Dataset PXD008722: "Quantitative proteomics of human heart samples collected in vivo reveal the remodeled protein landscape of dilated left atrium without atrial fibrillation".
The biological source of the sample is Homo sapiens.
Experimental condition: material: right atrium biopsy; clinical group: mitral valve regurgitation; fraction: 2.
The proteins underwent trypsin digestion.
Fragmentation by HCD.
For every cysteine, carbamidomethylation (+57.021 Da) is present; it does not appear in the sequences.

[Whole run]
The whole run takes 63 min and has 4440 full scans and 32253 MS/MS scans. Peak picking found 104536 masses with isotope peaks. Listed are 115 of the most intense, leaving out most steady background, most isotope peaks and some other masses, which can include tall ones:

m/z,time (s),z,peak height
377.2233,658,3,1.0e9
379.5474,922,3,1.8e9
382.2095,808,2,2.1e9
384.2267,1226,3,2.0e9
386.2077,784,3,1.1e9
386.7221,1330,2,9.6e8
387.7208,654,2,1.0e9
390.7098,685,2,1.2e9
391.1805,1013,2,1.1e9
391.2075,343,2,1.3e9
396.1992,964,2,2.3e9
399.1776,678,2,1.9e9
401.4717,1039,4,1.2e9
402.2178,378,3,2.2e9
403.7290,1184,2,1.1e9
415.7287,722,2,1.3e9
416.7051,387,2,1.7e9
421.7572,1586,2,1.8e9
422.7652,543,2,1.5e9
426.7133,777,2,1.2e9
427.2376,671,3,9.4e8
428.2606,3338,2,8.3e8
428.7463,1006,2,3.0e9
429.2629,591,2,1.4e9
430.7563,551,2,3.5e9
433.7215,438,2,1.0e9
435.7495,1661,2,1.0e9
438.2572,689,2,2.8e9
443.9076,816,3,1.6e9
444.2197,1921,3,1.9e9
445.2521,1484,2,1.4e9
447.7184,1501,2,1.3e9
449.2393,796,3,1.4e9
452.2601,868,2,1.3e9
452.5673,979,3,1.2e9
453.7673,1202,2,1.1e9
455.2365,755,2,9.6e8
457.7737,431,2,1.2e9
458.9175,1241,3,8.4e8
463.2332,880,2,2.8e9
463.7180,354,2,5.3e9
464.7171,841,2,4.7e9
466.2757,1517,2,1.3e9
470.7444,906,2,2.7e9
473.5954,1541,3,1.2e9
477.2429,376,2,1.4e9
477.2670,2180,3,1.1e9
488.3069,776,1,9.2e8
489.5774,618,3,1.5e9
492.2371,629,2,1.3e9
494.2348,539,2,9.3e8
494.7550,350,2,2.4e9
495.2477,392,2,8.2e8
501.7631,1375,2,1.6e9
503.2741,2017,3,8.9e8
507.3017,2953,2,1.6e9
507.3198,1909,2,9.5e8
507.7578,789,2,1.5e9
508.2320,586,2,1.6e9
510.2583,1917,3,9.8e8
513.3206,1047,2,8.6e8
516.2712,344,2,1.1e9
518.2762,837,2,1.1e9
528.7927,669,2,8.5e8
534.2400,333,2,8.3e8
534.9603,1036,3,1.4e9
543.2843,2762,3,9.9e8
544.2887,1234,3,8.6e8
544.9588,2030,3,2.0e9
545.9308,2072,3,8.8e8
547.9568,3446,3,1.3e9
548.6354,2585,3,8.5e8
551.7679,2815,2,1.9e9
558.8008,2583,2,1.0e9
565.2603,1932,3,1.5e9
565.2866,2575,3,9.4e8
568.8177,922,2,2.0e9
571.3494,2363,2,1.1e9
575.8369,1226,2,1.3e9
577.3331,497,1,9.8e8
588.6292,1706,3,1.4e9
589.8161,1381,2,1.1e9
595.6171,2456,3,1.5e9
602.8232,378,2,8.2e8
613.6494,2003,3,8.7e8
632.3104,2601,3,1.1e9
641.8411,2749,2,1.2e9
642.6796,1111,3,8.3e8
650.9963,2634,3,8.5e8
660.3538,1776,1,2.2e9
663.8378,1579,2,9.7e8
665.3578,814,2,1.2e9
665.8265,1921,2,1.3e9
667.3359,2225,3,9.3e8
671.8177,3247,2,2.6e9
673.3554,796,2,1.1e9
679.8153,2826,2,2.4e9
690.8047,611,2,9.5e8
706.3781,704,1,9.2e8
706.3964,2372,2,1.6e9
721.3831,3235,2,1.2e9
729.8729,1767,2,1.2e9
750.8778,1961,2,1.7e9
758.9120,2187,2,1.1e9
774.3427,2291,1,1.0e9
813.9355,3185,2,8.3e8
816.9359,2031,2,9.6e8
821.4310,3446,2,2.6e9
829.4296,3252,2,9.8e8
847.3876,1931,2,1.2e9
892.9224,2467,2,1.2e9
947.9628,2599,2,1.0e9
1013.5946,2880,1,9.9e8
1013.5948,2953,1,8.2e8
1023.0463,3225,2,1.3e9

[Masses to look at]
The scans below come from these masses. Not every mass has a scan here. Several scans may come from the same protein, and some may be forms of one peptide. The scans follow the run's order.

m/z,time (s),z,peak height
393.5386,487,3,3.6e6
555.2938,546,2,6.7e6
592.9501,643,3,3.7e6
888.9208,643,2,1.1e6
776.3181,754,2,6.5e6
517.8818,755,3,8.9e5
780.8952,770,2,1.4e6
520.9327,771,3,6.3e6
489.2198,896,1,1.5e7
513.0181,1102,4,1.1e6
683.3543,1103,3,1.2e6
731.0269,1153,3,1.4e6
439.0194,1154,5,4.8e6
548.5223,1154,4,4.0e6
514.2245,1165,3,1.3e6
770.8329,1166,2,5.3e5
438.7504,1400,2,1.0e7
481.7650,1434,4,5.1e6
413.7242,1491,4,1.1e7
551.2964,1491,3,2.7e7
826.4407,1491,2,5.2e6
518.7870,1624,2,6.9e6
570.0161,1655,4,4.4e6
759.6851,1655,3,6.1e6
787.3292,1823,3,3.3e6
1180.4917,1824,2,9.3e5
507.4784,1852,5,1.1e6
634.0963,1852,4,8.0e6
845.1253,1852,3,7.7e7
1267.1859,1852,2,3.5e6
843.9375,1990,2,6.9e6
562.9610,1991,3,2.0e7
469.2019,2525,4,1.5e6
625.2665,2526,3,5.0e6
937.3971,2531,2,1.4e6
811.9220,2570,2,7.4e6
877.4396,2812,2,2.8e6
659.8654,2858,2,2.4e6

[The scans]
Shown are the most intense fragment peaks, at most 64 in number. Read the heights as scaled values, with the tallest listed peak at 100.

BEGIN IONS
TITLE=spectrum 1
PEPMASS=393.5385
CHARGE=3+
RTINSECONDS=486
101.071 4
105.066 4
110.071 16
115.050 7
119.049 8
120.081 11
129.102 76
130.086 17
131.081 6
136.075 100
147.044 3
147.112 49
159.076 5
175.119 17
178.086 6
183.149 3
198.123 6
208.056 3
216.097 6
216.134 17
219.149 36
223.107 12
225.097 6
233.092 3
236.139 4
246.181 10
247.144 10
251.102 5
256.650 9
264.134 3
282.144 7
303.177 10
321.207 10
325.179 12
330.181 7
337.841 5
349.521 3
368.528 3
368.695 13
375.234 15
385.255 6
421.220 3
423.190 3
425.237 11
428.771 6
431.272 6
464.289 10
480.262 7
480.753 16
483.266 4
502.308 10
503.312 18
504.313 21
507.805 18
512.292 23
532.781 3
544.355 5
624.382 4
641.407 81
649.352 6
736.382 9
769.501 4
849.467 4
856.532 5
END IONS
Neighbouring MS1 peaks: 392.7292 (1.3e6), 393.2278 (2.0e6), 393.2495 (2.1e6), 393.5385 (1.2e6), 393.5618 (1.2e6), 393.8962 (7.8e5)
Candidates: {"GGSQLSHHSLR": "high"}
Protein: Isoform 11 of Sorbin and SH3 domain-containing protein 1 (SORBS1, Q9BX66-11)
Annotated peaks: 101.071 -> Q immonium; 110.071 -> H immonium; 115.050 -> b2; 175.119 -> y1; 256.650 -> y4 2+; 325.179 -> y5 2+; 368.695 -> y6 2+; 375.234 -> y3; 425.237 -> y7 2+; 480.262 -> y8-H2O 2+; 480.753 -> y8-NH3 2+; 512.292 -> y4; 532.781 -> y9 2+; 649.352 -> y5; 736.382 -> y6; 849.467 -> y7

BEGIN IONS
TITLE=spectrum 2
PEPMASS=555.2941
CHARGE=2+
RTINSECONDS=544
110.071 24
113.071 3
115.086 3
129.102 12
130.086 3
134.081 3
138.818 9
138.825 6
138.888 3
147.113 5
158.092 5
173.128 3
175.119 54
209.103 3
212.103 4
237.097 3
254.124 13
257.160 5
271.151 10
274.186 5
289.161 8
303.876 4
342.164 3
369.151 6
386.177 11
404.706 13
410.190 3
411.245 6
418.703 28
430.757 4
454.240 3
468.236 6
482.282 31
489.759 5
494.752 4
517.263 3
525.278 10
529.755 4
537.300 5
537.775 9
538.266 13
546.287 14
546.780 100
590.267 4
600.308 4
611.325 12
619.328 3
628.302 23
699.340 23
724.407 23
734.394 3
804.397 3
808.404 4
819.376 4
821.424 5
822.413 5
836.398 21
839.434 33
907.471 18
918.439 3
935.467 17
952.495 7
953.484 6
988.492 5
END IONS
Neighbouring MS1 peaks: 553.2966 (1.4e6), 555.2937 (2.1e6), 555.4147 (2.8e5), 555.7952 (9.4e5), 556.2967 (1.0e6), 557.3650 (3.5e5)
Candidates: {"NRDLEAHVR": "high"}
Protein: Myotonin-protein kinase (DMPK, Q09013)
Annotated peaks: 110.071 -> H immonium; 158.092 -> y1-NH3; 175.119 -> y1; 209.103 -> int. AH; 254.124 -> b2-NH3; 257.160 -> y2-NH3; 271.151 -> b2; 274.186 -> y2; 369.151 -> b3-NH3; 386.177 -> b3; 410.190 -> b7-NH3 2+; 411.245 -> y3; 418.703 -> b7 2+; 468.236 -> b8 2+; 482.282 -> y4; 489.759 -> y8-NH3 2+; 546.287 -> parent-H2O 2+; 546.780 -> parent-NH3 2+; 600.308 -> a5; 611.325 -> y5; 628.302 -> b5; 699.340 -> b6; 724.407 -> y6; 808.404 -> a7; 819.376 -> b7-NH3; 821.424 -> y7-H2O; 822.413 -> y7-NH3; 836.398 -> b7; 839.434 -> y7; 907.471 -> a8; 918.439 -> b8-NH3; 935.467 -> b8

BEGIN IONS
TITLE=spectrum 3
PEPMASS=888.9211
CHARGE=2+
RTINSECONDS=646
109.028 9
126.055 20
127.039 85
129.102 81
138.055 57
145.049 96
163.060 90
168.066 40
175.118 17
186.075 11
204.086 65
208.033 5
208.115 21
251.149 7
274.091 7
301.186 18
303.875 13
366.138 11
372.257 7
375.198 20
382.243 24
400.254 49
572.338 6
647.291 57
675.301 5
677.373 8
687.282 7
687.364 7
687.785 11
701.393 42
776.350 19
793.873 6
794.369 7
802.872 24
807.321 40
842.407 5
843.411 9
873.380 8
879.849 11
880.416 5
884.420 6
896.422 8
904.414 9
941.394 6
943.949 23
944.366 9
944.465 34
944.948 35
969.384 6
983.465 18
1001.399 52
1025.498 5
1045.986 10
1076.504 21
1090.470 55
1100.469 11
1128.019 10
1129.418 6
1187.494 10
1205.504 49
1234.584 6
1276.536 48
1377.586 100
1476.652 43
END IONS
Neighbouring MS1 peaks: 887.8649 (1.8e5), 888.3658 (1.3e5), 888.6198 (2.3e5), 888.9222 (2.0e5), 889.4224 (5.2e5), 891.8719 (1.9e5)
Candidates: {"ATKVTADGEQTGQDAER": "high"}
Protein: Laminin subunit alpha-2 (LAMA2, P24043)
Annotated peaks: 175.118 -> y1; 301.186 -> b3; 372.257 -> a4; 375.198 -> y3; 382.243 -> b4-H2O; 400.254 -> b4; 572.338 -> b6; 675.301 -> y6; 687.364 -> b7; 776.350 -> y7; 793.873 -> y15-H2O 2+; 794.369 -> y15-NH3 2+; 802.872 -> y15 2+; 904.414 -> y8; 1090.470 -> y10; 1187.494 -> y11-H2O; 1205.504 -> y11; 1276.536 -> y12; 1377.586 -> y13; 1476.652 -> y14

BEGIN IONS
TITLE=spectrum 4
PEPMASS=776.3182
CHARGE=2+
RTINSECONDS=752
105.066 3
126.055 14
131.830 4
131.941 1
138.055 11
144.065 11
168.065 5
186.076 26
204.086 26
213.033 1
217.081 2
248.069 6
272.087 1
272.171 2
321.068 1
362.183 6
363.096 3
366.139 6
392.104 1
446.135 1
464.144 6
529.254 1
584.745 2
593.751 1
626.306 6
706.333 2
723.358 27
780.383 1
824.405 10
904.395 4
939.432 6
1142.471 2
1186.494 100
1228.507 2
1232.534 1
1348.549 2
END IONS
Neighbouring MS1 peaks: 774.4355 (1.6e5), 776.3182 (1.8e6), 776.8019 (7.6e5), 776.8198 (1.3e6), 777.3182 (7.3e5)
Candidates: {"SCDTPPPCPR and O-linked sugar of composition HexNAc1Hex1 (+365.132 Da), position not fixed by the fragments": "fairly high"}
Protein: Immunoglobulin heavy constant gamma 3 (IGHG3, P01860)
Annotated peaks: 138.055 -> oxonium HexNAc fragment; 144.065 -> oxonium HexNAc fragment; 168.065 -> oxonium HexNAc-2H2O; 186.076 -> oxonium HexNAc-H2O; 204.086 -> oxonium HexNAc; 217.081 -> int. DT; 248.069 -> b2; 272.171 -> y2; 362.183 -> y6 2+; 363.096 -> b3; 366.139 -> oxonium HexHexNAc; 446.135 -> b4-H2O; 464.144 -> b4; 529.254 -> y4; 593.751 -> Y0 2+; 626.306 -> y5; 706.333 -> y6-NH3; 723.358 -> y6; 824.405 -> y7; 939.432 -> y8; 1186.494 -> Y0

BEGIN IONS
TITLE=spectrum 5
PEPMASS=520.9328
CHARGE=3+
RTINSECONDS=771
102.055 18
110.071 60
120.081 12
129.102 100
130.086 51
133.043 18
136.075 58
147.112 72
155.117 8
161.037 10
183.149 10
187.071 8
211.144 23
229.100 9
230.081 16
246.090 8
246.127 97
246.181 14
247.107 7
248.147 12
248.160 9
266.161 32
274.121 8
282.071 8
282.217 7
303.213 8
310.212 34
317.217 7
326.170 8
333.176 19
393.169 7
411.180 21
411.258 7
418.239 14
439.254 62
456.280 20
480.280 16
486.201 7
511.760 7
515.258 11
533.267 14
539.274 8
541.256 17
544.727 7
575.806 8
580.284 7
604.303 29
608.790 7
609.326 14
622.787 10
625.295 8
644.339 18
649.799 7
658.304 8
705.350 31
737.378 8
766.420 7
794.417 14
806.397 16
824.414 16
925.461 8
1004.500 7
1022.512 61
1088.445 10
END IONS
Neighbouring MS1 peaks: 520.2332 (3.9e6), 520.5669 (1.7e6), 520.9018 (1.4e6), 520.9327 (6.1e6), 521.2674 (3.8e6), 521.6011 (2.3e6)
Candidates: {"CIHKPTSQEYAVK": "high"}
Protein: Phosphorylase b kinase gamma catalytic chain, skeletal muscle/heart isoform (PHKG1, Q16816)
Annotated peaks: 102.055 -> E immonium; 110.071 -> H immonium; 129.102 -> y1-H2O; 130.086 -> y1-NH3; 133.043 -> a1; 136.075 -> Y immonium; 147.112 -> y1; 246.127 -> a2; 246.181 -> y2; 266.161 -> int. HK; 274.121 -> b2; 317.217 -> y3; 393.169 -> b3-H2O; 411.180 -> b3; 480.280 -> y4; 511.760 -> y9 2+; 515.258 -> parent-NH3 3+; 539.274 -> b4; 541.256 -> b9 2+; 575.806 -> y10 2+; 609.326 -> y5; 622.787 -> b10 2+; 644.339 -> y11 2+; 649.799 -> b11-NH3 2+; 658.304 -> b11 2+; 737.378 -> b6; 806.397 -> b7-H2O; 925.461 -> y8; 1004.500 -> y9-H2O; 1022.512 -> y9

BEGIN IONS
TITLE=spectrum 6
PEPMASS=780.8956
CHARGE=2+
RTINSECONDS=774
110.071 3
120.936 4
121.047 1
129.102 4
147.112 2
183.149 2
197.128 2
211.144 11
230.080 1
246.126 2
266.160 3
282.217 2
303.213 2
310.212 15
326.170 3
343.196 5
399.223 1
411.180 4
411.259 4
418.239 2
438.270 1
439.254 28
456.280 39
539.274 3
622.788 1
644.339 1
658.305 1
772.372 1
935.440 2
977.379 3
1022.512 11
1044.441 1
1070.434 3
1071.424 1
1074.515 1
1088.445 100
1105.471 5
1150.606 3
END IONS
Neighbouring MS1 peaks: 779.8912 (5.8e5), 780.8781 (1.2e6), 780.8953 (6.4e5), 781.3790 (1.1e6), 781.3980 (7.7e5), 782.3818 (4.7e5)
The same neutral mass as scan 5, in a different charge state and at about the same time. The peaks in common include that scan's b3, b4, b10 2+, b11 2+, y1, y9 and y11 2+.
Candidates: {"CIHKPTSQEYAVK": "fairly high"}
Protein: Phosphorylase b kinase gamma catalytic chain, skeletal muscle/heart isoform (PHKG1, Q16816)
Annotated peaks: 110.071 -> H immonium; 129.102 -> y1-H2O; 147.112 -> y1; 246.126 -> a2; 411.180 -> b3; 539.274 -> b4; 622.788 -> b10 2+; 644.339 -> y11 2+; 658.305 -> b11 2+; 935.440 -> b8-NH3; 1022.512 -> y9; 1150.606 -> y10

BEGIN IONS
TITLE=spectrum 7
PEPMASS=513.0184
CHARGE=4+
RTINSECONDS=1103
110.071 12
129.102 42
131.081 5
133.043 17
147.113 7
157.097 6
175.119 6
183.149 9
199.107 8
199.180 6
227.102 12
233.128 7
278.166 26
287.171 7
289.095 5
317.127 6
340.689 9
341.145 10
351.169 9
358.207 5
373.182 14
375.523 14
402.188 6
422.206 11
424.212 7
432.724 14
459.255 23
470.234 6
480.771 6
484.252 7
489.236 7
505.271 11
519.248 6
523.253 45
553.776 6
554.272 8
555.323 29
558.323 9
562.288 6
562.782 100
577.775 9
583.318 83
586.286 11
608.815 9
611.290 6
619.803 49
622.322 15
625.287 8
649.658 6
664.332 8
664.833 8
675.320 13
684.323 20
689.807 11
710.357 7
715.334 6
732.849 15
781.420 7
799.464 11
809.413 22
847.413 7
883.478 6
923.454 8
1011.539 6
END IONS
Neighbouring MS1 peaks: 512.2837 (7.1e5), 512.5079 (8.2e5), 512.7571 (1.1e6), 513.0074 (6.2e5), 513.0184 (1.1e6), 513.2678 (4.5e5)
Candidates: {"GVCGACKKPIAGQVVTAM[+15.9949]GK picked at isotope +1": "fairly high"}
Protein: Paxillin (PXN, P49023)
Annotated peaks: 129.102 -> a2; 133.043 -> C(cam) immonium; 147.113 -> y1; 157.097 -> b2; 287.171 -> y3-CH4SO; 289.095 -> int. CGA; 317.127 -> b3; 351.169 -> y3; 358.207 -> y4-CH4SO; 422.206 -> y4; 459.255 -> y5-CH4SO; 523.253 -> y5; 558.323 -> y6-CH4SO; 562.782 -> b11-H2O 2+; 622.322 -> y6; 664.332 -> b13 2+; 664.833 -> b13 2+ M+1

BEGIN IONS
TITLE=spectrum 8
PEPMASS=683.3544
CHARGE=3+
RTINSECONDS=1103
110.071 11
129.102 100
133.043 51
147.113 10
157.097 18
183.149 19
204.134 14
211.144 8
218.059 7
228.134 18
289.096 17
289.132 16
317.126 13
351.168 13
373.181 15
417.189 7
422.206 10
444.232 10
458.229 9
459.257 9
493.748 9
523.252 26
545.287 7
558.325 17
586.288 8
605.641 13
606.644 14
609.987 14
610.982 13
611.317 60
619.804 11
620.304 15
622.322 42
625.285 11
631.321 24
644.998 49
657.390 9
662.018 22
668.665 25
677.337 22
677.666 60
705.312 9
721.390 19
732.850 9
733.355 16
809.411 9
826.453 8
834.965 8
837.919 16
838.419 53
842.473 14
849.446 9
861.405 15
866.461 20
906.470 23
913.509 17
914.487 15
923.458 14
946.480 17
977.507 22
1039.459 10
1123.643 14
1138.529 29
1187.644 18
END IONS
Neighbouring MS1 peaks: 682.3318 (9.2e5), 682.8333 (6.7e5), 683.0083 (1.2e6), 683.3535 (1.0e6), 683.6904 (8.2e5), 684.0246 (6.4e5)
Candidates: {"GVCGACKKPIAGQVVTAM[+15.9949]GK": "high"}
Protein: Paxillin (PXN, P49023)
Annotated peaks: 129.102 -> a2; 133.043 -> C(cam) immonium; 147.113 -> y1; 157.097 -> b2; 204.134 -> y2; 289.096 -> int. CGA; 289.132 -> a3; 317.126 -> b3; 351.168 -> y3; 417.189 -> int. GACK; 422.206 -> y4; 459.257 -> y5-CH4SO; 523.252 -> y5; 558.325 -> y6-CH4SO; 622.322 -> y6; 631.321 -> y18 3+; 657.390 -> y7-CH4SO; 662.018 -> parent-CH4SO 3+; 721.390 -> y7; 842.473 -> y9-CH4SO; 849.446 -> y8; 861.405 -> b8; 866.461 -> y17 2+; 906.470 -> y9; 913.509 -> y10-CH4SO; 946.480 -> y18 2+; 977.507 -> y10; 1123.643 -> y12-CH4SO; 1187.644 -> y12

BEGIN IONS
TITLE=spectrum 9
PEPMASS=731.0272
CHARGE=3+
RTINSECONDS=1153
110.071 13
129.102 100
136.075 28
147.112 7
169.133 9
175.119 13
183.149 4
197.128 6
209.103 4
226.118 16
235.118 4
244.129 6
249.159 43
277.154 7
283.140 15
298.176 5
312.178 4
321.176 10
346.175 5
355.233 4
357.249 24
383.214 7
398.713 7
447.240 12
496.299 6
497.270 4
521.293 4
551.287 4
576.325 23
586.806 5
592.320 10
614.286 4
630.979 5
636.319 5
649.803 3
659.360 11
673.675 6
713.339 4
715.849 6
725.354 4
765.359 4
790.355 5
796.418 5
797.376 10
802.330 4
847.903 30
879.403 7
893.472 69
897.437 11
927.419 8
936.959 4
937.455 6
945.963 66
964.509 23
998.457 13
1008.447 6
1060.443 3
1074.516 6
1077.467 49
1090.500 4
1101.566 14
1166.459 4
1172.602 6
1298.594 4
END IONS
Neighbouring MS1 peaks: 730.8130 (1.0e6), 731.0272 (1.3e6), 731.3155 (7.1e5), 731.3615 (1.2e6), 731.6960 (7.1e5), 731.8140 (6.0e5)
Candidates: {"GDKPVTYEEAHAPHYIAHR": "high"}
Protein: Small ribosomal subunit protein uS3m (MRPS24, Q96EL2)
Annotated peaks: 110.071 -> H immonium; 136.075 -> Y immonium; 169.133 -> int. PV-CO; 175.119 -> y1; 197.128 -> int. PV; 209.103 -> int. AH; 235.118 -> int. PH; 244.129 -> int. DK; 249.159 -> int. YI-CO; 277.154 -> int. YI; 283.140 -> b3-H2O; 298.176 -> int. PVT; 312.178 -> y2; 383.214 -> y3; 398.713 -> y6 2+; 447.240 -> y7 2+; 496.299 -> y4; 497.270 -> b5; 551.287 -> y9 2+; 586.806 -> y10 2+; 614.286 -> b11 2+; 630.979 -> y16 3+; 649.803 -> b12 2+; 659.360 -> y5; 673.675 -> y17 3+; 715.849 -> y12 2+; 725.354 -> parent-NH3 3+; 796.418 -> y6; 797.376 -> y13 2+; 847.903 -> y14 2+; 893.472 -> y7; 897.437 -> y15 2+; 936.959 -> y16-H2O 2+; 937.455 -> y16-NH3 2+; 945.963 -> y16 2+; 964.509 -> y8; 1090.500 -> b10; 1101.566 -> y9; 1172.602 -> y10; 1298.594 -> b12

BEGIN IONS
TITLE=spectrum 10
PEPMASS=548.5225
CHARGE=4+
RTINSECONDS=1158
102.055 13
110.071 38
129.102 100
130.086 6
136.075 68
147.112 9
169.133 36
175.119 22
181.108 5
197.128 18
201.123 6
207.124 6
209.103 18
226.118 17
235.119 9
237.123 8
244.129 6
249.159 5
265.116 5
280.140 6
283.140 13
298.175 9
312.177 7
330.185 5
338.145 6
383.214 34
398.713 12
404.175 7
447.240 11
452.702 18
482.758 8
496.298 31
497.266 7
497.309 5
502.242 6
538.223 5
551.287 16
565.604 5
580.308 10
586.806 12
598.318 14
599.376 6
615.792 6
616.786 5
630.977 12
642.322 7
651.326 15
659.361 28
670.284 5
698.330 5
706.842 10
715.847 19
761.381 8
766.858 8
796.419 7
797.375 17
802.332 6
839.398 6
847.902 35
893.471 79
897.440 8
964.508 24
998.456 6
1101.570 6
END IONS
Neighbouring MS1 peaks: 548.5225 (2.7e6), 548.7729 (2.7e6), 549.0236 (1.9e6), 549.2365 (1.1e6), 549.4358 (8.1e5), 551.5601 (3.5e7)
The same neutral mass as scan 9, in a different charge state and at about the same time. Recurring here: scan 9's y9, y9 2+, y10 2+, y12 2+, y13 2+, y14 2+, y15 2+ and y16 3+.
Candidates: {"GDKPVTYEEAHAPHYIAHR": "high"}
Protein: Small ribosomal subunit protein uS3m (MRPS24, Q96EL2)
Annotated peaks: 102.055 -> E immonium; 110.071 -> H immonium; 136.075 -> Y immonium; 169.133 -> int. PV-CO; 175.119 -> y1; 181.108 -> int. AH-CO; 197.128 -> int. PV; 201.123 -> int. VT; 207.124 -> int. PH-CO; 209.103 -> int. AH; 235.119 -> int. PH; 237.123 -> int. TY-CO; 244.129 -> int. DK; 265.116 -> int. TY; 280.140 -> int. AHA; 283.140 -> b3-H2O; 298.175 -> int. PVT; 312.177 -> y2; 330.185 -> y5 2+; 338.145 -> int. EAH; 383.214 -> y3; 398.713 -> y6 2+; 447.240 -> y7 2+; 482.758 -> y8 2+; 496.298 -> y4; 497.266 -> b5; 551.287 -> y9 2+; 565.604 -> y14 3+; 580.308 -> b6-H2O; 586.806 -> y10 2+; 598.318 -> b6; 630.977 -> y16 3+; 642.322 -> y11-H2O 2+; 651.326 -> y11 2+; 659.361 -> y5; 698.330 -> b13 2+; 706.842 -> y12-H2O 2+; 715.847 -> y12 2+; 761.381 -> b7; 766.858 -> b14 2+; 796.419 -> y6; 797.375 -> y13 2+; 847.902 -> y14 2+; 893.471 -> y7; 897.440 -> y15 2+; 964.508 -> y8; 1101.570 -> y9

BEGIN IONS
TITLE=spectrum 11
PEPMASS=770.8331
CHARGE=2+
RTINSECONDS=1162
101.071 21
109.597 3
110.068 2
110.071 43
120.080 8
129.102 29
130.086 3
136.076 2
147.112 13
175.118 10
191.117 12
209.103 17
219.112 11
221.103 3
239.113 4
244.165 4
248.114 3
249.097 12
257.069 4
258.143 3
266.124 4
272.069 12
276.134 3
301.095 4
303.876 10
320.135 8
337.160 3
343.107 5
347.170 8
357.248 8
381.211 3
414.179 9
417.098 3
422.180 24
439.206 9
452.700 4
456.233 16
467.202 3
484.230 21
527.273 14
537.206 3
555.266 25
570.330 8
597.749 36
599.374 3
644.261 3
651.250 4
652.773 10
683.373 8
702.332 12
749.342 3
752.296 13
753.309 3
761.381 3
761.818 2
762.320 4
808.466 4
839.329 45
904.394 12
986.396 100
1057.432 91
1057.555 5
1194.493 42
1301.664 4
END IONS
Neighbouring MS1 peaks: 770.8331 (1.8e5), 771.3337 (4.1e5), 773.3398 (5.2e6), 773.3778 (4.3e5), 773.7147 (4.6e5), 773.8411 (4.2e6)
Candidates: {"AFQHAFSTNDCSR": "high"}
Protein: F-box/SPRY domain-containing protein 1 (FBXO45, P0C2W1)
Annotated peaks: 101.071 -> Q immonium; 110.071 -> H immonium; 120.080 -> F immonium; 175.118 -> y1; 191.117 -> a2; 209.103 -> int. HA; 219.112 -> b2; 266.124 -> int. QH; 276.134 -> int. FQ; 337.160 -> int. QHA; 347.170 -> b3; 422.180 -> y3; 456.233 -> a4; 467.202 -> b4-NH3; 484.230 -> b4; 527.273 -> a5; 537.206 -> y4; 555.266 -> b5; 597.749 -> y10 2+; 651.250 -> y5; 652.773 -> y11-H2O 2+; 702.332 -> b6; 752.296 -> y6; 761.818 -> parent-H2O 2+; 762.320 -> parent-NH3 2+; 839.329 -> y7; 986.396 -> y8; 1057.432 -> y9; 1194.493 -> y10

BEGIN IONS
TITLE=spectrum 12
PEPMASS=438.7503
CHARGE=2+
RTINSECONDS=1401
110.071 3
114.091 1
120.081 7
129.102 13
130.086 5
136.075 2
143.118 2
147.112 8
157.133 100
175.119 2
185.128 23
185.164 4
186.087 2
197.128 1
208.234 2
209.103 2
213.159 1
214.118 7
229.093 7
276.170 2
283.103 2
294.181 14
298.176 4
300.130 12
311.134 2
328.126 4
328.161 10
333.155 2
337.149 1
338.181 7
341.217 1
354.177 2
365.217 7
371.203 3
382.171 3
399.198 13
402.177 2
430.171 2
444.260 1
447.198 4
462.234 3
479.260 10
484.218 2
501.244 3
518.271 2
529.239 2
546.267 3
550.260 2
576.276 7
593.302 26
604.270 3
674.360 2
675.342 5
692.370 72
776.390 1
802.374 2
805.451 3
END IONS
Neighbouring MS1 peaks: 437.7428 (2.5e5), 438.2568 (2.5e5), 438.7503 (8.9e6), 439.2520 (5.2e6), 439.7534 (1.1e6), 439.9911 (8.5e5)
Candidates: {"AIVNNAFK": "high"}
Protein: Acyl-coenzyme A thioesterase 11 (ACOT11, Q8WXI4)
Annotated peaks: 120.081 -> F immonium; 129.102 -> y1-H2O; 130.086 -> y1-NH3; 147.112 -> y1; 157.133 -> a2; 185.128 -> b2; 185.164 -> int. IV-CO; 186.087 -> int. NA; 213.159 -> int. IV; 214.118 -> int. VN; 229.093 -> int. NN; 276.170 -> y2-H2O; 294.181 -> y2; 300.130 -> int. NNA; 328.161 -> int. VNN; 333.155 -> int. NAF; 365.217 -> y3; 399.198 -> int. VNNA; 447.198 -> int. NNAF; 462.234 -> y4-NH3; 479.260 -> y4; 576.276 -> y5-NH3; 593.302 -> y5; 675.342 -> y6-NH3; 692.370 -> y6; 805.451 -> y7

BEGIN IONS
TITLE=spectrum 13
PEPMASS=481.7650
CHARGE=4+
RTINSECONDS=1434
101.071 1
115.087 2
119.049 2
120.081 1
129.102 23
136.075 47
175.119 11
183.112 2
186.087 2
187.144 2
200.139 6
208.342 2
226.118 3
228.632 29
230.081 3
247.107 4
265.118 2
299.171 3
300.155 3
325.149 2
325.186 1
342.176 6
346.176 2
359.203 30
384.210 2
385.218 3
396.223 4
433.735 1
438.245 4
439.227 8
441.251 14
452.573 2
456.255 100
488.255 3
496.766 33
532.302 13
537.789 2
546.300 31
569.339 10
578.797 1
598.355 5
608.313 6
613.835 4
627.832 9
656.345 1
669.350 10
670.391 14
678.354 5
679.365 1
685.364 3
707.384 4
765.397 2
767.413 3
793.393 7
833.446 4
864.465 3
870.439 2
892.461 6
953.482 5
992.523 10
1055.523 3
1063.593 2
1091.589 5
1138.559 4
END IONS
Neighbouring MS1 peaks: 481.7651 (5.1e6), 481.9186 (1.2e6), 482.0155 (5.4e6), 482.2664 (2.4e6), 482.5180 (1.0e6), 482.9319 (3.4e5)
Candidates: {"AKGQPREPQVYTLPPSR": "high"}
Protein: Immunoglobulin gamma-1 heavy chain (P0DOX5) (or a close relative)
Annotated peaks: 101.071 -> Q immonium; 120.081 -> b3-H2O 2+; 136.075 -> Y immonium; 175.119 -> y1; 183.112 -> b2-NH3; 186.087 -> int. GQ; 200.139 -> b2; 226.118 -> int. QP; 228.632 -> y4 2+; 247.107 -> int. YT-H2O; 265.118 -> int. YT; 325.186 -> int. PQV; 342.176 -> y3-NH3; 359.203 -> y3; 384.210 -> b7 2+; 385.218 -> b4; 438.245 -> y4-H2O; 439.227 -> y4-NH3; 452.573 -> b12 3+; 456.255 -> y4; 488.255 -> b9-NH3 2+; 496.766 -> b9 2+; 537.789 -> b10-NH3 2+; 546.300 -> b10 2+; 569.339 -> y5; 608.313 -> int. PREPQ; 627.832 -> b11 2+; 669.350 -> b12-H2O 2+; 670.391 -> y6; 678.354 -> b12 2+; 707.384 -> int. PREPQV; 767.413 -> b7; 833.446 -> y7; 864.465 -> b8; 992.523 -> b9; 1063.593 -> a10; 1091.589 -> b10

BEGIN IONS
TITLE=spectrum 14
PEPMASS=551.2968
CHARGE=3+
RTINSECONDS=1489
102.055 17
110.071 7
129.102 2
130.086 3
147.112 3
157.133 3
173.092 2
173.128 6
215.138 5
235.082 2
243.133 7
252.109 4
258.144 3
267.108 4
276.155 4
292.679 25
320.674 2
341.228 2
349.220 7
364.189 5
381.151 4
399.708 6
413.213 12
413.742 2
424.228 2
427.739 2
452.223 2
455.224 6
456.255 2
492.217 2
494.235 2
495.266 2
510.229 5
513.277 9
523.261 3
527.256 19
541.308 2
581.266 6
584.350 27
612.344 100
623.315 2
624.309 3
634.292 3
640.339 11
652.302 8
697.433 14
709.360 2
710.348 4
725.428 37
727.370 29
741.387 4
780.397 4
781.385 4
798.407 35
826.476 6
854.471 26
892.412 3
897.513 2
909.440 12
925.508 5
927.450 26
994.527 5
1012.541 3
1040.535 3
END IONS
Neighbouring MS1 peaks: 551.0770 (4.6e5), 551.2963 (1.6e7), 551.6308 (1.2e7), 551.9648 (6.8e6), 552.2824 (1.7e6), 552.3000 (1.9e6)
Candidates: {"AIRDGVIEASINHEK": "high"}
Protein: 26S proteasome non-ATPase regulatory subunit 3 (PSMD3, O43242)
Annotated peaks: 102.055 -> E immonium; 110.071 -> H immonium; 129.102 -> y1-H2O; 130.086 -> y1-NH3; 147.112 -> y1; 157.133 -> a2; 215.138 -> int. IE-CO; 243.133 -> int. IE; 252.109 -> int. NH; 258.144 -> y2-H2O; 267.108 -> int. HE; 276.155 -> y2; 320.674 -> y5 2+; 341.228 -> b3; 364.189 -> y6 2+; 381.151 -> int. NHE; 399.708 -> y7 2+; 413.213 -> y3; 427.739 -> b8 2+; 452.223 -> int. SINH; 455.224 -> y8-H2O 2+; 456.255 -> b4; 494.235 -> int. INHE; 495.266 -> b5-H2O; 510.229 -> y4-NH3; 513.277 -> b5; 527.256 -> y4; 584.350 -> a6; 612.344 -> b6; 623.315 -> y5-NH3; 640.339 -> y5; 697.433 -> a7; 709.360 -> y6-H2O; 710.348 -> y6-NH3; 725.428 -> b7; 727.370 -> y6; 780.397 -> y7-H2O; 781.385 -> y7-NH3; 798.407 -> y7; 826.476 -> a8; 854.471 -> b8; 897.513 -> a9; 909.440 -> y8-H2O; 925.508 -> b9; 927.450 -> y8; 994.527 -> b10-H2O; 1012.541 -> b10; 1040.535 -> y9

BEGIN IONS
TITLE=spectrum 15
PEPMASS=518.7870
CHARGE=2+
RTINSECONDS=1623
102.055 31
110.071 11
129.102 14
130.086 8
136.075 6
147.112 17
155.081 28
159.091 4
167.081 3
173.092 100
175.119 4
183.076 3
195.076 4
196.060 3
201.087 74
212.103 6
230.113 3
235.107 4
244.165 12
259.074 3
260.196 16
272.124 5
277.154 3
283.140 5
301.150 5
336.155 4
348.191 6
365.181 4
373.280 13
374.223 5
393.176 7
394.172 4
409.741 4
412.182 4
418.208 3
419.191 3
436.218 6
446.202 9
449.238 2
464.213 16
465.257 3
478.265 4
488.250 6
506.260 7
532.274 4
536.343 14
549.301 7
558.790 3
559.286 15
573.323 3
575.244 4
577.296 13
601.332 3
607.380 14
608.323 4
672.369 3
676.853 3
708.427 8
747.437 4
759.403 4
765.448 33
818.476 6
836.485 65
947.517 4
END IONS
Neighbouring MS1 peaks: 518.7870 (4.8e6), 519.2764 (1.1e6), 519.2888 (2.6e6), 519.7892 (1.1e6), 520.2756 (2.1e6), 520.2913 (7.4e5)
Candidates: {"AEAGTAYIIK": "high"}
Protein: Protein phosphatase 1 regulatory subunit 3A (PPP1R3A, Q16821)
Annotated peaks: 102.055 -> E immonium; 129.102 -> y1-H2O; 130.086 -> y1-NH3; 136.075 -> Y immonium; 147.112 -> y1; 173.092 -> a2; 183.076 -> b2-H2O; 201.087 -> b2; 212.103 -> int. AGT-H2O; 230.113 -> int. AGT; 235.107 -> int. AY; 260.196 -> y2; 272.124 -> b3; 277.154 -> int. YI; 301.150 -> int. AGTA; 336.155 -> int. TAY; 348.191 -> int. AYI; 373.280 -> y3; 374.223 -> y7-H2O 2+; 393.176 -> int. GTAY; 409.741 -> y8-H2O 2+; 412.182 -> b5-H2O; 449.238 -> int. TAYI; 536.343 -> y4; 607.380 -> y5; 708.427 -> y6; 747.437 -> y7-H2O; 765.448 -> y7; 818.476 -> y8-H2O; 836.485 -> y8; 947.517 -> y9-H2O

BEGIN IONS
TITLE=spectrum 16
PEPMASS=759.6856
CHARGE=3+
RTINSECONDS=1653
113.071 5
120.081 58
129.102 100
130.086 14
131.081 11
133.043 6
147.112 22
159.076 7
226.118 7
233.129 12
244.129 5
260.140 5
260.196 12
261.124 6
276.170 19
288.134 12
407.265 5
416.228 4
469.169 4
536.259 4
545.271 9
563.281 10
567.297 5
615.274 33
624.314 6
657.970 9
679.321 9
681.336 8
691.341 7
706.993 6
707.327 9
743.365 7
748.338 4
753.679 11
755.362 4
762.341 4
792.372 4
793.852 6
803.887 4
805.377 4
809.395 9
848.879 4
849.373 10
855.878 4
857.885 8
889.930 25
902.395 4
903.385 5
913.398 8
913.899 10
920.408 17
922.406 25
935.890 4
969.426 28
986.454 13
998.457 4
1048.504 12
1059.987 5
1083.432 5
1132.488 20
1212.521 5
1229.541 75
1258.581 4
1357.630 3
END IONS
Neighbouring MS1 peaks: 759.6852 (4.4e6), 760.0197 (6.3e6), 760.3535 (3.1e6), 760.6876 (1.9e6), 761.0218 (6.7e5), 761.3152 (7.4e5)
Candidates: {"GTFKEQNDKPYCQNCFLK": "high"}
Protein: Paxillin (PXN, P49023)
Annotated peaks: 120.081 -> F immonium; 129.102 -> y1-H2O; 130.086 -> y1-NH3; 131.081 -> a2; 133.043 -> C(cam) immonium; 147.112 -> y1; 159.076 -> b2; 233.129 -> int. PY-CO; 244.129 -> int. DK; 260.196 -> y2; 261.124 -> int. PY; 276.170 -> int. FK; 288.134 -> b3-H2O; 407.265 -> y3; 416.228 -> b4-H2O; 545.271 -> b5-H2O; 563.281 -> b5; 567.297 -> y4; 615.274 -> y9 2+; 657.970 -> y15 3+; 679.321 -> y10 2+; 681.336 -> y5; 691.341 -> b6; 706.993 -> y16 3+; 707.327 -> y16 3+ M+1; 753.679 -> parent-H2O 3+; 792.372 -> y6-NH3; 793.852 -> y12 2+; 805.377 -> b7; 809.395 -> y6; 848.879 -> y13-H2O 2+; 849.373 -> y13-NH3 2+; 855.878 -> b14 2+; 857.885 -> y13 2+; 902.395 -> b8-H2O; 903.385 -> b8-NH3; 913.398 -> y14-H2O 2+; 913.899 -> y14-NH3 2+; 920.408 -> b8; 922.406 -> y14 2+; 935.890 -> b15 2+; 969.426 -> y7; 986.454 -> y15 2+; 1048.504 -> b9; 1059.987 -> y16 2+; 1132.488 -> y8; 1212.521 -> y9-NH3; 1229.541 -> y9; 1357.630 -> y10

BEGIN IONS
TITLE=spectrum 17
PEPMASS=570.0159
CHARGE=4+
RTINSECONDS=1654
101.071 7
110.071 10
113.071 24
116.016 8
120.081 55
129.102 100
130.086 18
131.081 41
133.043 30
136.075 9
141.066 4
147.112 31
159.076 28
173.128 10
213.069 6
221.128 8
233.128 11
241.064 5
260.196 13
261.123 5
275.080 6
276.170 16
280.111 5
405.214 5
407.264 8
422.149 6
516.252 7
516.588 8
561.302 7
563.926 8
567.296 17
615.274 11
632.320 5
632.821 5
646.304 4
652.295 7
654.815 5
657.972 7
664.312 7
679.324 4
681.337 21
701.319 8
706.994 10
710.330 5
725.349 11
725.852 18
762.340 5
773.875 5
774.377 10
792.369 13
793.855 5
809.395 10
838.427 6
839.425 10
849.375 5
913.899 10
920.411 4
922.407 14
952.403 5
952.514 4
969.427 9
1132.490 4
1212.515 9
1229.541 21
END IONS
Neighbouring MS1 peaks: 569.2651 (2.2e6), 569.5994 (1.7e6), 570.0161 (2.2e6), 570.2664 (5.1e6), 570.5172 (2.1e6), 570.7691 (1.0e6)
Same neutral mass as scan 16, in a different charge state and at about the same time. The peaks in common include scan 16's y8, y9, y9 2+, y10 2+, y12 2+, y14 2+, y15 3+ and y16 3+.
Candidates: {"GTFKEQNDKPYCQNCFLK": "high"}
Protein: Paxillin (PXN, P49023)
Annotated peaks: 101.071 -> Q immonium; 120.081 -> F immonium; 129.102 -> y1-H2O; 130.086 -> y1-NH3; 131.081 -> a2; 133.043 -> C(cam) immonium; 136.075 -> Y immonium; 141.066 -> b2-H2O; 147.112 -> y1; 159.076 -> b2; 233.128 -> int. PY-CO; 260.196 -> y2; 261.123 -> int. PY; 275.080 -> int. NC; 276.170 -> int. FK; 405.214 -> int. FKE; 407.264 -> y3; 422.149 -> int. NCF; 567.296 -> y4; 615.274 -> y9 2+; 646.304 -> b11-NH3 2+; 654.815 -> b11 2+; 657.972 -> y15 3+; 664.312 -> y5-NH3; 679.324 -> y10 2+; 681.337 -> y5; 706.994 -> y16 3+; 792.369 -> y6-NH3; 793.855 -> y12 2+; 809.395 -> y6; 849.375 -> y13-NH3 2+; 913.899 -> y14-NH3 2+; 920.411 -> b8; 922.407 -> y14 2+; 952.403 -> y7-NH3; 969.427 -> y7; 1132.490 -> y8; 1212.515 -> y9-NH3; 1229.541 -> y9

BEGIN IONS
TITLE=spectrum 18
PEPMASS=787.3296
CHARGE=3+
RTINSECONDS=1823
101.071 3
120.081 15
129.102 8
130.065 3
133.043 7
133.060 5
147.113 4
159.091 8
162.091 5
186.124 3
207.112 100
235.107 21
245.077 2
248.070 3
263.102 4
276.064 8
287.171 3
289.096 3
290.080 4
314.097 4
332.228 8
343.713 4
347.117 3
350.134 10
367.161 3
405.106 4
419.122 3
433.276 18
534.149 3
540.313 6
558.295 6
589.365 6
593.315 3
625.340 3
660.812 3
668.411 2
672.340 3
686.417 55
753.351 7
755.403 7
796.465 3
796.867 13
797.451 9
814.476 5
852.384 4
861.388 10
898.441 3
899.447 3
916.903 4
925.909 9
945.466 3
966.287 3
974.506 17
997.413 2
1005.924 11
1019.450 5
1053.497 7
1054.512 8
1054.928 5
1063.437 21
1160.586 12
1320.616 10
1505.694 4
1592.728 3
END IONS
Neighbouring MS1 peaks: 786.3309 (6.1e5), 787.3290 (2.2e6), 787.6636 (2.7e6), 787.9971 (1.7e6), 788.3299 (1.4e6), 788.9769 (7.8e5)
Candidates: {"SFDCEESGQCWCQPGVTGKK": "high"}
Protein: Laminin subunit alpha-2 (LAMA2, P24043)
Annotated peaks: 101.071 -> Q immonium; 120.081 -> F immonium; 129.102 -> y1-H2O; 133.043 -> C(cam) immonium; 147.113 -> y1; 159.091 -> W immonium; 186.124 -> int. GK; 207.112 -> a2; 235.107 -> b2; 248.070 -> int. DC-CO; 263.102 -> int. FD; 276.064 -> int. DC; 287.171 -> int. TGK; 289.096 -> int. QC; 290.080 -> int. CE; 332.228 -> y3; 343.713 -> y7 2+; 347.117 -> int. CW; 350.134 -> b3; 405.106 -> int. DCE; 419.122 -> int. CEE; 433.276 -> y4; 534.149 -> int. DCEE; 540.313 -> int. PGVTGK; 589.365 -> y6; 660.812 -> y11 2+; 668.411 -> y7-H2O; 686.417 -> y7; 753.351 -> y13 2+; 796.465 -> y8-H2O; 796.867 -> y14 2+; 797.451 -> y8-NH3; 814.476 -> y8; 852.384 -> y15-H2O 2+; 861.388 -> y15 2+; 916.903 -> y16-H2O 2+; 925.909 -> y16 2+; 974.506 -> y9; 997.413 -> y17-NH3 2+; 1005.924 -> y17 2+; 1054.928 -> y18-NH3 2+; 1063.437 -> y18 2+; 1160.586 -> y10; 1320.616 -> y11; 1505.694 -> y13; 1592.728 -> y14

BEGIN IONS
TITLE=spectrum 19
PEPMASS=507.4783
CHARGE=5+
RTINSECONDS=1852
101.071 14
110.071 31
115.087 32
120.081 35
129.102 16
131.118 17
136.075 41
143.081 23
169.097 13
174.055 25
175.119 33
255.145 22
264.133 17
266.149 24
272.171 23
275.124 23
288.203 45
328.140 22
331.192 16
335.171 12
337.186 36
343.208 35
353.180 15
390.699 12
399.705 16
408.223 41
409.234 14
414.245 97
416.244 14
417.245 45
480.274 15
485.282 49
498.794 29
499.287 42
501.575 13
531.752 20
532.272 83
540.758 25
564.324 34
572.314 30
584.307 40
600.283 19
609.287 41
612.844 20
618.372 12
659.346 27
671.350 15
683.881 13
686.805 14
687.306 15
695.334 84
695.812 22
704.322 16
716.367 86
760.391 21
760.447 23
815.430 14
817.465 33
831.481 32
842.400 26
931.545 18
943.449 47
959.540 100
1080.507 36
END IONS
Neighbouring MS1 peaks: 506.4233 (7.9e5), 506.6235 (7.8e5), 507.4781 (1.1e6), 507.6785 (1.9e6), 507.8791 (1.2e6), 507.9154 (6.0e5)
Candidates: {"AAPRPAPVAQPPAAAPPSAVGSSAAAPR": "high"}
Protein: Coiled-coil-helix-coiled-coil-helix domain-containing protein 2 (CHCHD2, Q9Y6H1) (or a close relative)
Annotated peaks: 101.071 -> Q immonium; 115.087 -> a2; 143.081 -> b2; 169.097 -> int. AP; 175.119 -> y1; 255.145 -> y2-NH3; 266.149 -> int. PAP; 272.171 -> y2; 331.192 -> b7 2+; 337.186 -> int. PPAA; 343.208 -> y3; 353.180 -> int. APPS; 399.705 -> y9-NH3 2+; 408.223 -> y9 2+; 414.245 -> y4; 416.244 -> b9 2+; 480.274 -> b10 2+; 485.282 -> y5; 564.324 -> b6; 572.314 -> y6; 584.307 -> y13 2+; 612.844 -> b13 2+; 618.372 -> int. PRPAPV; 659.346 -> y7; 683.881 -> b15 2+; 716.367 -> y8; 760.447 -> b8; 815.430 -> y9; 831.481 -> b9; 931.545 -> a10; 959.540 -> b10

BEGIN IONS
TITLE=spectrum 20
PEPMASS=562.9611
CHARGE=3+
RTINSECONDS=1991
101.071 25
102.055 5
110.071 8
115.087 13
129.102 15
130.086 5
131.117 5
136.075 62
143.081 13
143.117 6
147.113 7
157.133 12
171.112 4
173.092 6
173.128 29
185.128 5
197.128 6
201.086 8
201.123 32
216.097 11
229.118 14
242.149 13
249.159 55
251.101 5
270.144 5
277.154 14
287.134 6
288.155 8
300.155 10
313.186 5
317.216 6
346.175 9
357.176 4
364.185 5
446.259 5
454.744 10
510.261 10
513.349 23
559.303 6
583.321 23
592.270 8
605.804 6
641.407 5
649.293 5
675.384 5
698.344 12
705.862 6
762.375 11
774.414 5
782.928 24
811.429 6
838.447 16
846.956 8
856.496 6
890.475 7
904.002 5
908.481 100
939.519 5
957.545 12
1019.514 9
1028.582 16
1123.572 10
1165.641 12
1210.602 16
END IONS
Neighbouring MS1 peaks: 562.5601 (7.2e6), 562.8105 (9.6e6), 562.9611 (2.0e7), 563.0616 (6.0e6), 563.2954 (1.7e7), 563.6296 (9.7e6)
Candidates: {"IYSLSSQPIDHEGIK": "high"}
Protein: Phosphofurin acidic cluster sorting protein 1 (PACS1, Q6VY07)
Annotated peaks: 101.071 -> Q immonium; 102.055 -> E immonium; 110.071 -> H immonium; 129.102 -> y1-H2O; 130.086 -> y1-NH3; 136.075 -> Y immonium; 143.117 -> int. GI-CO; 147.113 -> y1; 171.112 -> int. GI; 173.128 -> int. SL-CO; 201.123 -> int. SL; 216.097 -> int. SQ; 229.118 -> int. ID; 249.159 -> a2; 251.101 -> int. YS; 270.144 -> int. SLS-H2O; 277.154 -> b2; 288.155 -> int. SLS; 300.155 -> int. EGI; 317.216 -> y3; 346.175 -> b3-H2O; 364.185 -> b3; 446.259 -> y4; 454.744 -> y8 2+; 510.261 -> y9-NH3 2+; 583.321 -> y5; 592.270 -> int. PIDHE; 605.804 -> y11 2+; 649.293 -> int. PIDHEG; 698.344 -> y6; 705.862 -> y13 2+; 811.429 -> y7; 890.475 -> y8-H2O; 908.481 -> y8; 1019.514 -> y9-NH3; 1123.572 -> y10; 1210.602 -> y11

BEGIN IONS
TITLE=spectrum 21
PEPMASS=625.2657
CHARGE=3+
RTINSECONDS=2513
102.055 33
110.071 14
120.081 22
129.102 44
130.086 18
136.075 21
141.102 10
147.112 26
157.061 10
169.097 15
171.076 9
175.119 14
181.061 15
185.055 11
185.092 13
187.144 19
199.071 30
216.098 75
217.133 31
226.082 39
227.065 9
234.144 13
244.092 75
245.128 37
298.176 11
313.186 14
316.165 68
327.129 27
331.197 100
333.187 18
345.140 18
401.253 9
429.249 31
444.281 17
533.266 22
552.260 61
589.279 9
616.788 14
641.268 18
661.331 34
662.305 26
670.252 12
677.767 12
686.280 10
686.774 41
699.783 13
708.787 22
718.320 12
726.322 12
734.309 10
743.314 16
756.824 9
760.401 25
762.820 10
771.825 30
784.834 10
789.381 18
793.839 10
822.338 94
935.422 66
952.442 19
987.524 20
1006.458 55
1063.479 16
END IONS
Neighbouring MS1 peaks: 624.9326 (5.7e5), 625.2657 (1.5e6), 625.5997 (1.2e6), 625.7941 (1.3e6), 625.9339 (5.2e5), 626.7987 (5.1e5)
Candidates: {"CGQ[+0.9840]CRFGALCEAETGR picked at isotope +1": "fairly high"}
Protein: Agrin (AGRN, O00468)
Annotated peaks: 102.055 -> E immonium; 120.081 -> F immonium; 175.119 -> y1; 333.187 -> y3; 533.266 -> y5; 662.305 -> y6; 822.338 -> y7; 935.422 -> y8; 1006.458 -> y9; 1063.479 -> y10

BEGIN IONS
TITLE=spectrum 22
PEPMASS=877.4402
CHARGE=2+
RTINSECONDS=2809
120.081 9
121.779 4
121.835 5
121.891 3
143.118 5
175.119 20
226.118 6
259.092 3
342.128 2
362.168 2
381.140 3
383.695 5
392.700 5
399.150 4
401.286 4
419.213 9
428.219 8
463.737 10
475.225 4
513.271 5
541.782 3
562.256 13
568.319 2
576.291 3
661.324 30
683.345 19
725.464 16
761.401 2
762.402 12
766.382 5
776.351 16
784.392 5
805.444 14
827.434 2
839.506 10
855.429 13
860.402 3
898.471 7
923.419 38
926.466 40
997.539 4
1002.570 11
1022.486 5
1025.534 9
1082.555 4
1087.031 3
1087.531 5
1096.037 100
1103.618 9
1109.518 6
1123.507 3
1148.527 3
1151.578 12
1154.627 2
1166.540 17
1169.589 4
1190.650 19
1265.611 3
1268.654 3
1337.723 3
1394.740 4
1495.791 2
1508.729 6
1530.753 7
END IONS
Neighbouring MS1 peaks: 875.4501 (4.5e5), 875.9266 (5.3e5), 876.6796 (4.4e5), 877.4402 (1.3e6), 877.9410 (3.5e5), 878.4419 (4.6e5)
Candidates: {"EETGFSTYNPQVIIR": "high"}
Protein: Laminin subunit alpha-2 (LAMA2, P24043)
Annotated peaks: 120.081 -> F immonium; 175.119 -> y1; 259.092 -> b2; 342.128 -> b3-H2O; 399.150 -> b4-H2O; 401.286 -> y3; 725.464 -> y6; 839.506 -> y7; 1002.570 -> y8; 1103.618 -> y9; 1190.650 -> y10; 1337.723 -> y11; 1394.740 -> y12; 1495.791 -> y13

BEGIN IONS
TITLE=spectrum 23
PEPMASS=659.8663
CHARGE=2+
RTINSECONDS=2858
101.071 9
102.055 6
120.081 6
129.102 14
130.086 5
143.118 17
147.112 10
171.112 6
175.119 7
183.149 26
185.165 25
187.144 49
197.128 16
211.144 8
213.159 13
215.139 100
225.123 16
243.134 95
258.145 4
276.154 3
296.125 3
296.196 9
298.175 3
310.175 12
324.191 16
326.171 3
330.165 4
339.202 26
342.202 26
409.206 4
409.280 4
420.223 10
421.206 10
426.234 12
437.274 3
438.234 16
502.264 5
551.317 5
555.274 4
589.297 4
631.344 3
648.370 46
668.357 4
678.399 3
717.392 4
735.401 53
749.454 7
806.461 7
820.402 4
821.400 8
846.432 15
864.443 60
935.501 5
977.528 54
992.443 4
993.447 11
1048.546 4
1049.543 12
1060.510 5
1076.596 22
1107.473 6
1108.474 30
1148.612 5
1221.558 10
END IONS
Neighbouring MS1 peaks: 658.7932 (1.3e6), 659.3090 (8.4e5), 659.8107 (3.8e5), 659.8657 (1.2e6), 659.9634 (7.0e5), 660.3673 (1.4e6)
Candidates: {"ELVIESPLQYK": "high"}
Protein: Isoform 2 of Dedicator of cytokinesis protein 9 (DOCK9, Q9BZ29-5) (or a close relative)
Annotated peaks: 101.071 -> Q immonium; 102.055 -> a1; 129.102 -> y1-H2O; 130.086 -> y1-NH3; 147.112 -> y1; 183.149 -> int. PL-CO; 185.165 -> int. LV-CO; 211.144 -> int. PL; 213.159 -> int. LV; 215.139 -> a2; 225.123 -> b2-H2O; 243.134 -> b2; 298.175 -> int. SPL; 310.175 -> y2; 324.191 -> b3-H2O; 330.165 -> int. IES; 339.202 -> int. PLQ; 342.202 -> b3; 420.223 -> y3-H2O; 421.206 -> y3-NH3; 426.234 -> int. SPLQ; 437.274 -> b4-H2O; 438.234 -> y3; 502.264 -> int. PLQY; 551.317 -> y4; 631.344 -> y5-NH3; 648.370 -> y5; 717.392 -> y6-H2O; 735.401 -> y6; 846.432 -> y7-H2O; 864.443 -> y7; 977.528 -> y8; 1076.596 -> y9

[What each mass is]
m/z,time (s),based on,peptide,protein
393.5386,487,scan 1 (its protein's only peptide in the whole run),GGSQLSHHSLR,SORBS1 (rests on one peptide)
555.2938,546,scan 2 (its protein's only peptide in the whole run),NRDLEAHVR,DMPK (rests on one peptide)
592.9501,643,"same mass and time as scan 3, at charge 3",ATKVTADGEQTGQDAER,LAMA2
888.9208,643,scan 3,ATKVTADGEQTGQDAER,LAMA2
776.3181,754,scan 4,"SCDTPPPCPR plus O-linked sugar of composition HexNAc1Hex1 (+365.132 Da), site not determined",IGHG3
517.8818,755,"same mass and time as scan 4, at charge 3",SCDTPPPCPR with O-linked sugar of composition HexNAc1Hex1 (+365.132 Da) (unlocalised),IGHG3
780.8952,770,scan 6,CIHKPTSQEYAVK,PHKG1
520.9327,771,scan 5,CIHKPTSQEYAVK,PHKG1
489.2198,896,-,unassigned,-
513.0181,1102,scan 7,GVCGACKKPIAGQVVTAM[+15.9949]GK picked at isotope +1,PXN
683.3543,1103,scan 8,GVCGACKKPIAGQVVTAM[+15.9949]GK,PXN
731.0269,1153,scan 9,GDKPVTYEEAHAPHYIAHR,MRPS24
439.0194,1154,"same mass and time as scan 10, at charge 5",GDKPVTYEEAHAPHYIAHR,MRPS24
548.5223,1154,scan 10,GDKPVTYEEAHAPHYIAHR,MRPS24
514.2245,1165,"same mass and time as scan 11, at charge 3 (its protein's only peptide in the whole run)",AFQHAFSTNDCSR,FBXO45 (rests on one peptide)
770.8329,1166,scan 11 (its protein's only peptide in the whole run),AFQHAFSTNDCSR,FBXO45 (rests on one peptide)
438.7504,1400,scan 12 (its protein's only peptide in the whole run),AIVNNAFK,ACOT11 (rests on one peptide)
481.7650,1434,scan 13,AKGQPREPQVYTLPPSR,Immunoglobulin gamma-1 heavy chain (P0DOX5) (or a close relative)
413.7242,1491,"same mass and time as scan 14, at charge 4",AIRDGVIEASINHEK,PSMD3
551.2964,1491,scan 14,AIRDGVIEASINHEK,PSMD3
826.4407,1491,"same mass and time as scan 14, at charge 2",AIRDGVIEASINHEK,PSMD3
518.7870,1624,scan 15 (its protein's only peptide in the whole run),AEAGTAYIIK,PPP1R3A (rests on one peptide)
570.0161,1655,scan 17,GTFKEQNDKPYCQNCFLK,PXN
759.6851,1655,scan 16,GTFKEQNDKPYCQNCFLK,PXN
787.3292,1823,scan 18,SFDCEESGQCWCQPGVTGKK,LAMA2
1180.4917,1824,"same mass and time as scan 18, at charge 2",SFDCEESGQCWCQPGVTGKK,LAMA2
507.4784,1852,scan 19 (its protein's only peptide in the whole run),AAPRPAPVAQPPAAAPPSAVGSSAAAPR,CHCHD2 (or a close relative) (rests on one peptide)
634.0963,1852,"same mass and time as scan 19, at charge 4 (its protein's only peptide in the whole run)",AAPRPAPVAQPPAAAPPSAVGSSAAAPR,CHCHD2 (or a close relative) (rests on one peptide)
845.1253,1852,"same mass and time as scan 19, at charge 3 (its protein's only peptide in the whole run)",AAPRPAPVAQPPAAAPPSAVGSSAAAPR,CHCHD2 (or a close relative) (rests on one peptide)
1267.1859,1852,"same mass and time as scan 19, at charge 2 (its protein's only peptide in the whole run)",AAPRPAPVAQPPAAAPPSAVGSSAAAPR,CHCHD2 (or a close relative) (rests on one peptide)
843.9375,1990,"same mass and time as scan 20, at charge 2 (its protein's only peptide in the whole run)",IYSLSSQPIDHEGIK,PACS1 (rests on one peptide)
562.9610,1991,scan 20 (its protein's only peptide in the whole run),IYSLSSQPIDHEGIK,PACS1 (rests on one peptide)
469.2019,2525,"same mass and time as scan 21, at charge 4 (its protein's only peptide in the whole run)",CGQ[+0.9840]CRFGALCEAETGR picked at isotope +1,AGRN (rests on one peptide)
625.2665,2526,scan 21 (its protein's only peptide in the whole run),CGQ[+0.9840]CRFGALCEAETGR picked at isotope +1,AGRN (rests on one peptide)
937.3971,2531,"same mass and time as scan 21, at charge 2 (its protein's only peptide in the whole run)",CGQ[+0.9840]CRFGALCEAETGR picked at isotope +1,AGRN (rests on one peptide)
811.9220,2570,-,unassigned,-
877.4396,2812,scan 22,EETGFSTYNPQVIIR,LAMA2
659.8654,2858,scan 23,ELVIESPLQYK,DOCK9 (or a close relative)

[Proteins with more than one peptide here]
- Scans 3, 18 and 22: 3 peptides of Laminin subunit alpha-2 (LAMA2, P24043). These scans cover residues 976-995, 1263-1277 and 1654-1670 of its 3122 residues.
- Scans 7, 8, 16 and 17: 2 peptides of Paxillin (PXN, P49023). These scans cover residues 356-375 and 571-588 of its 591 residues.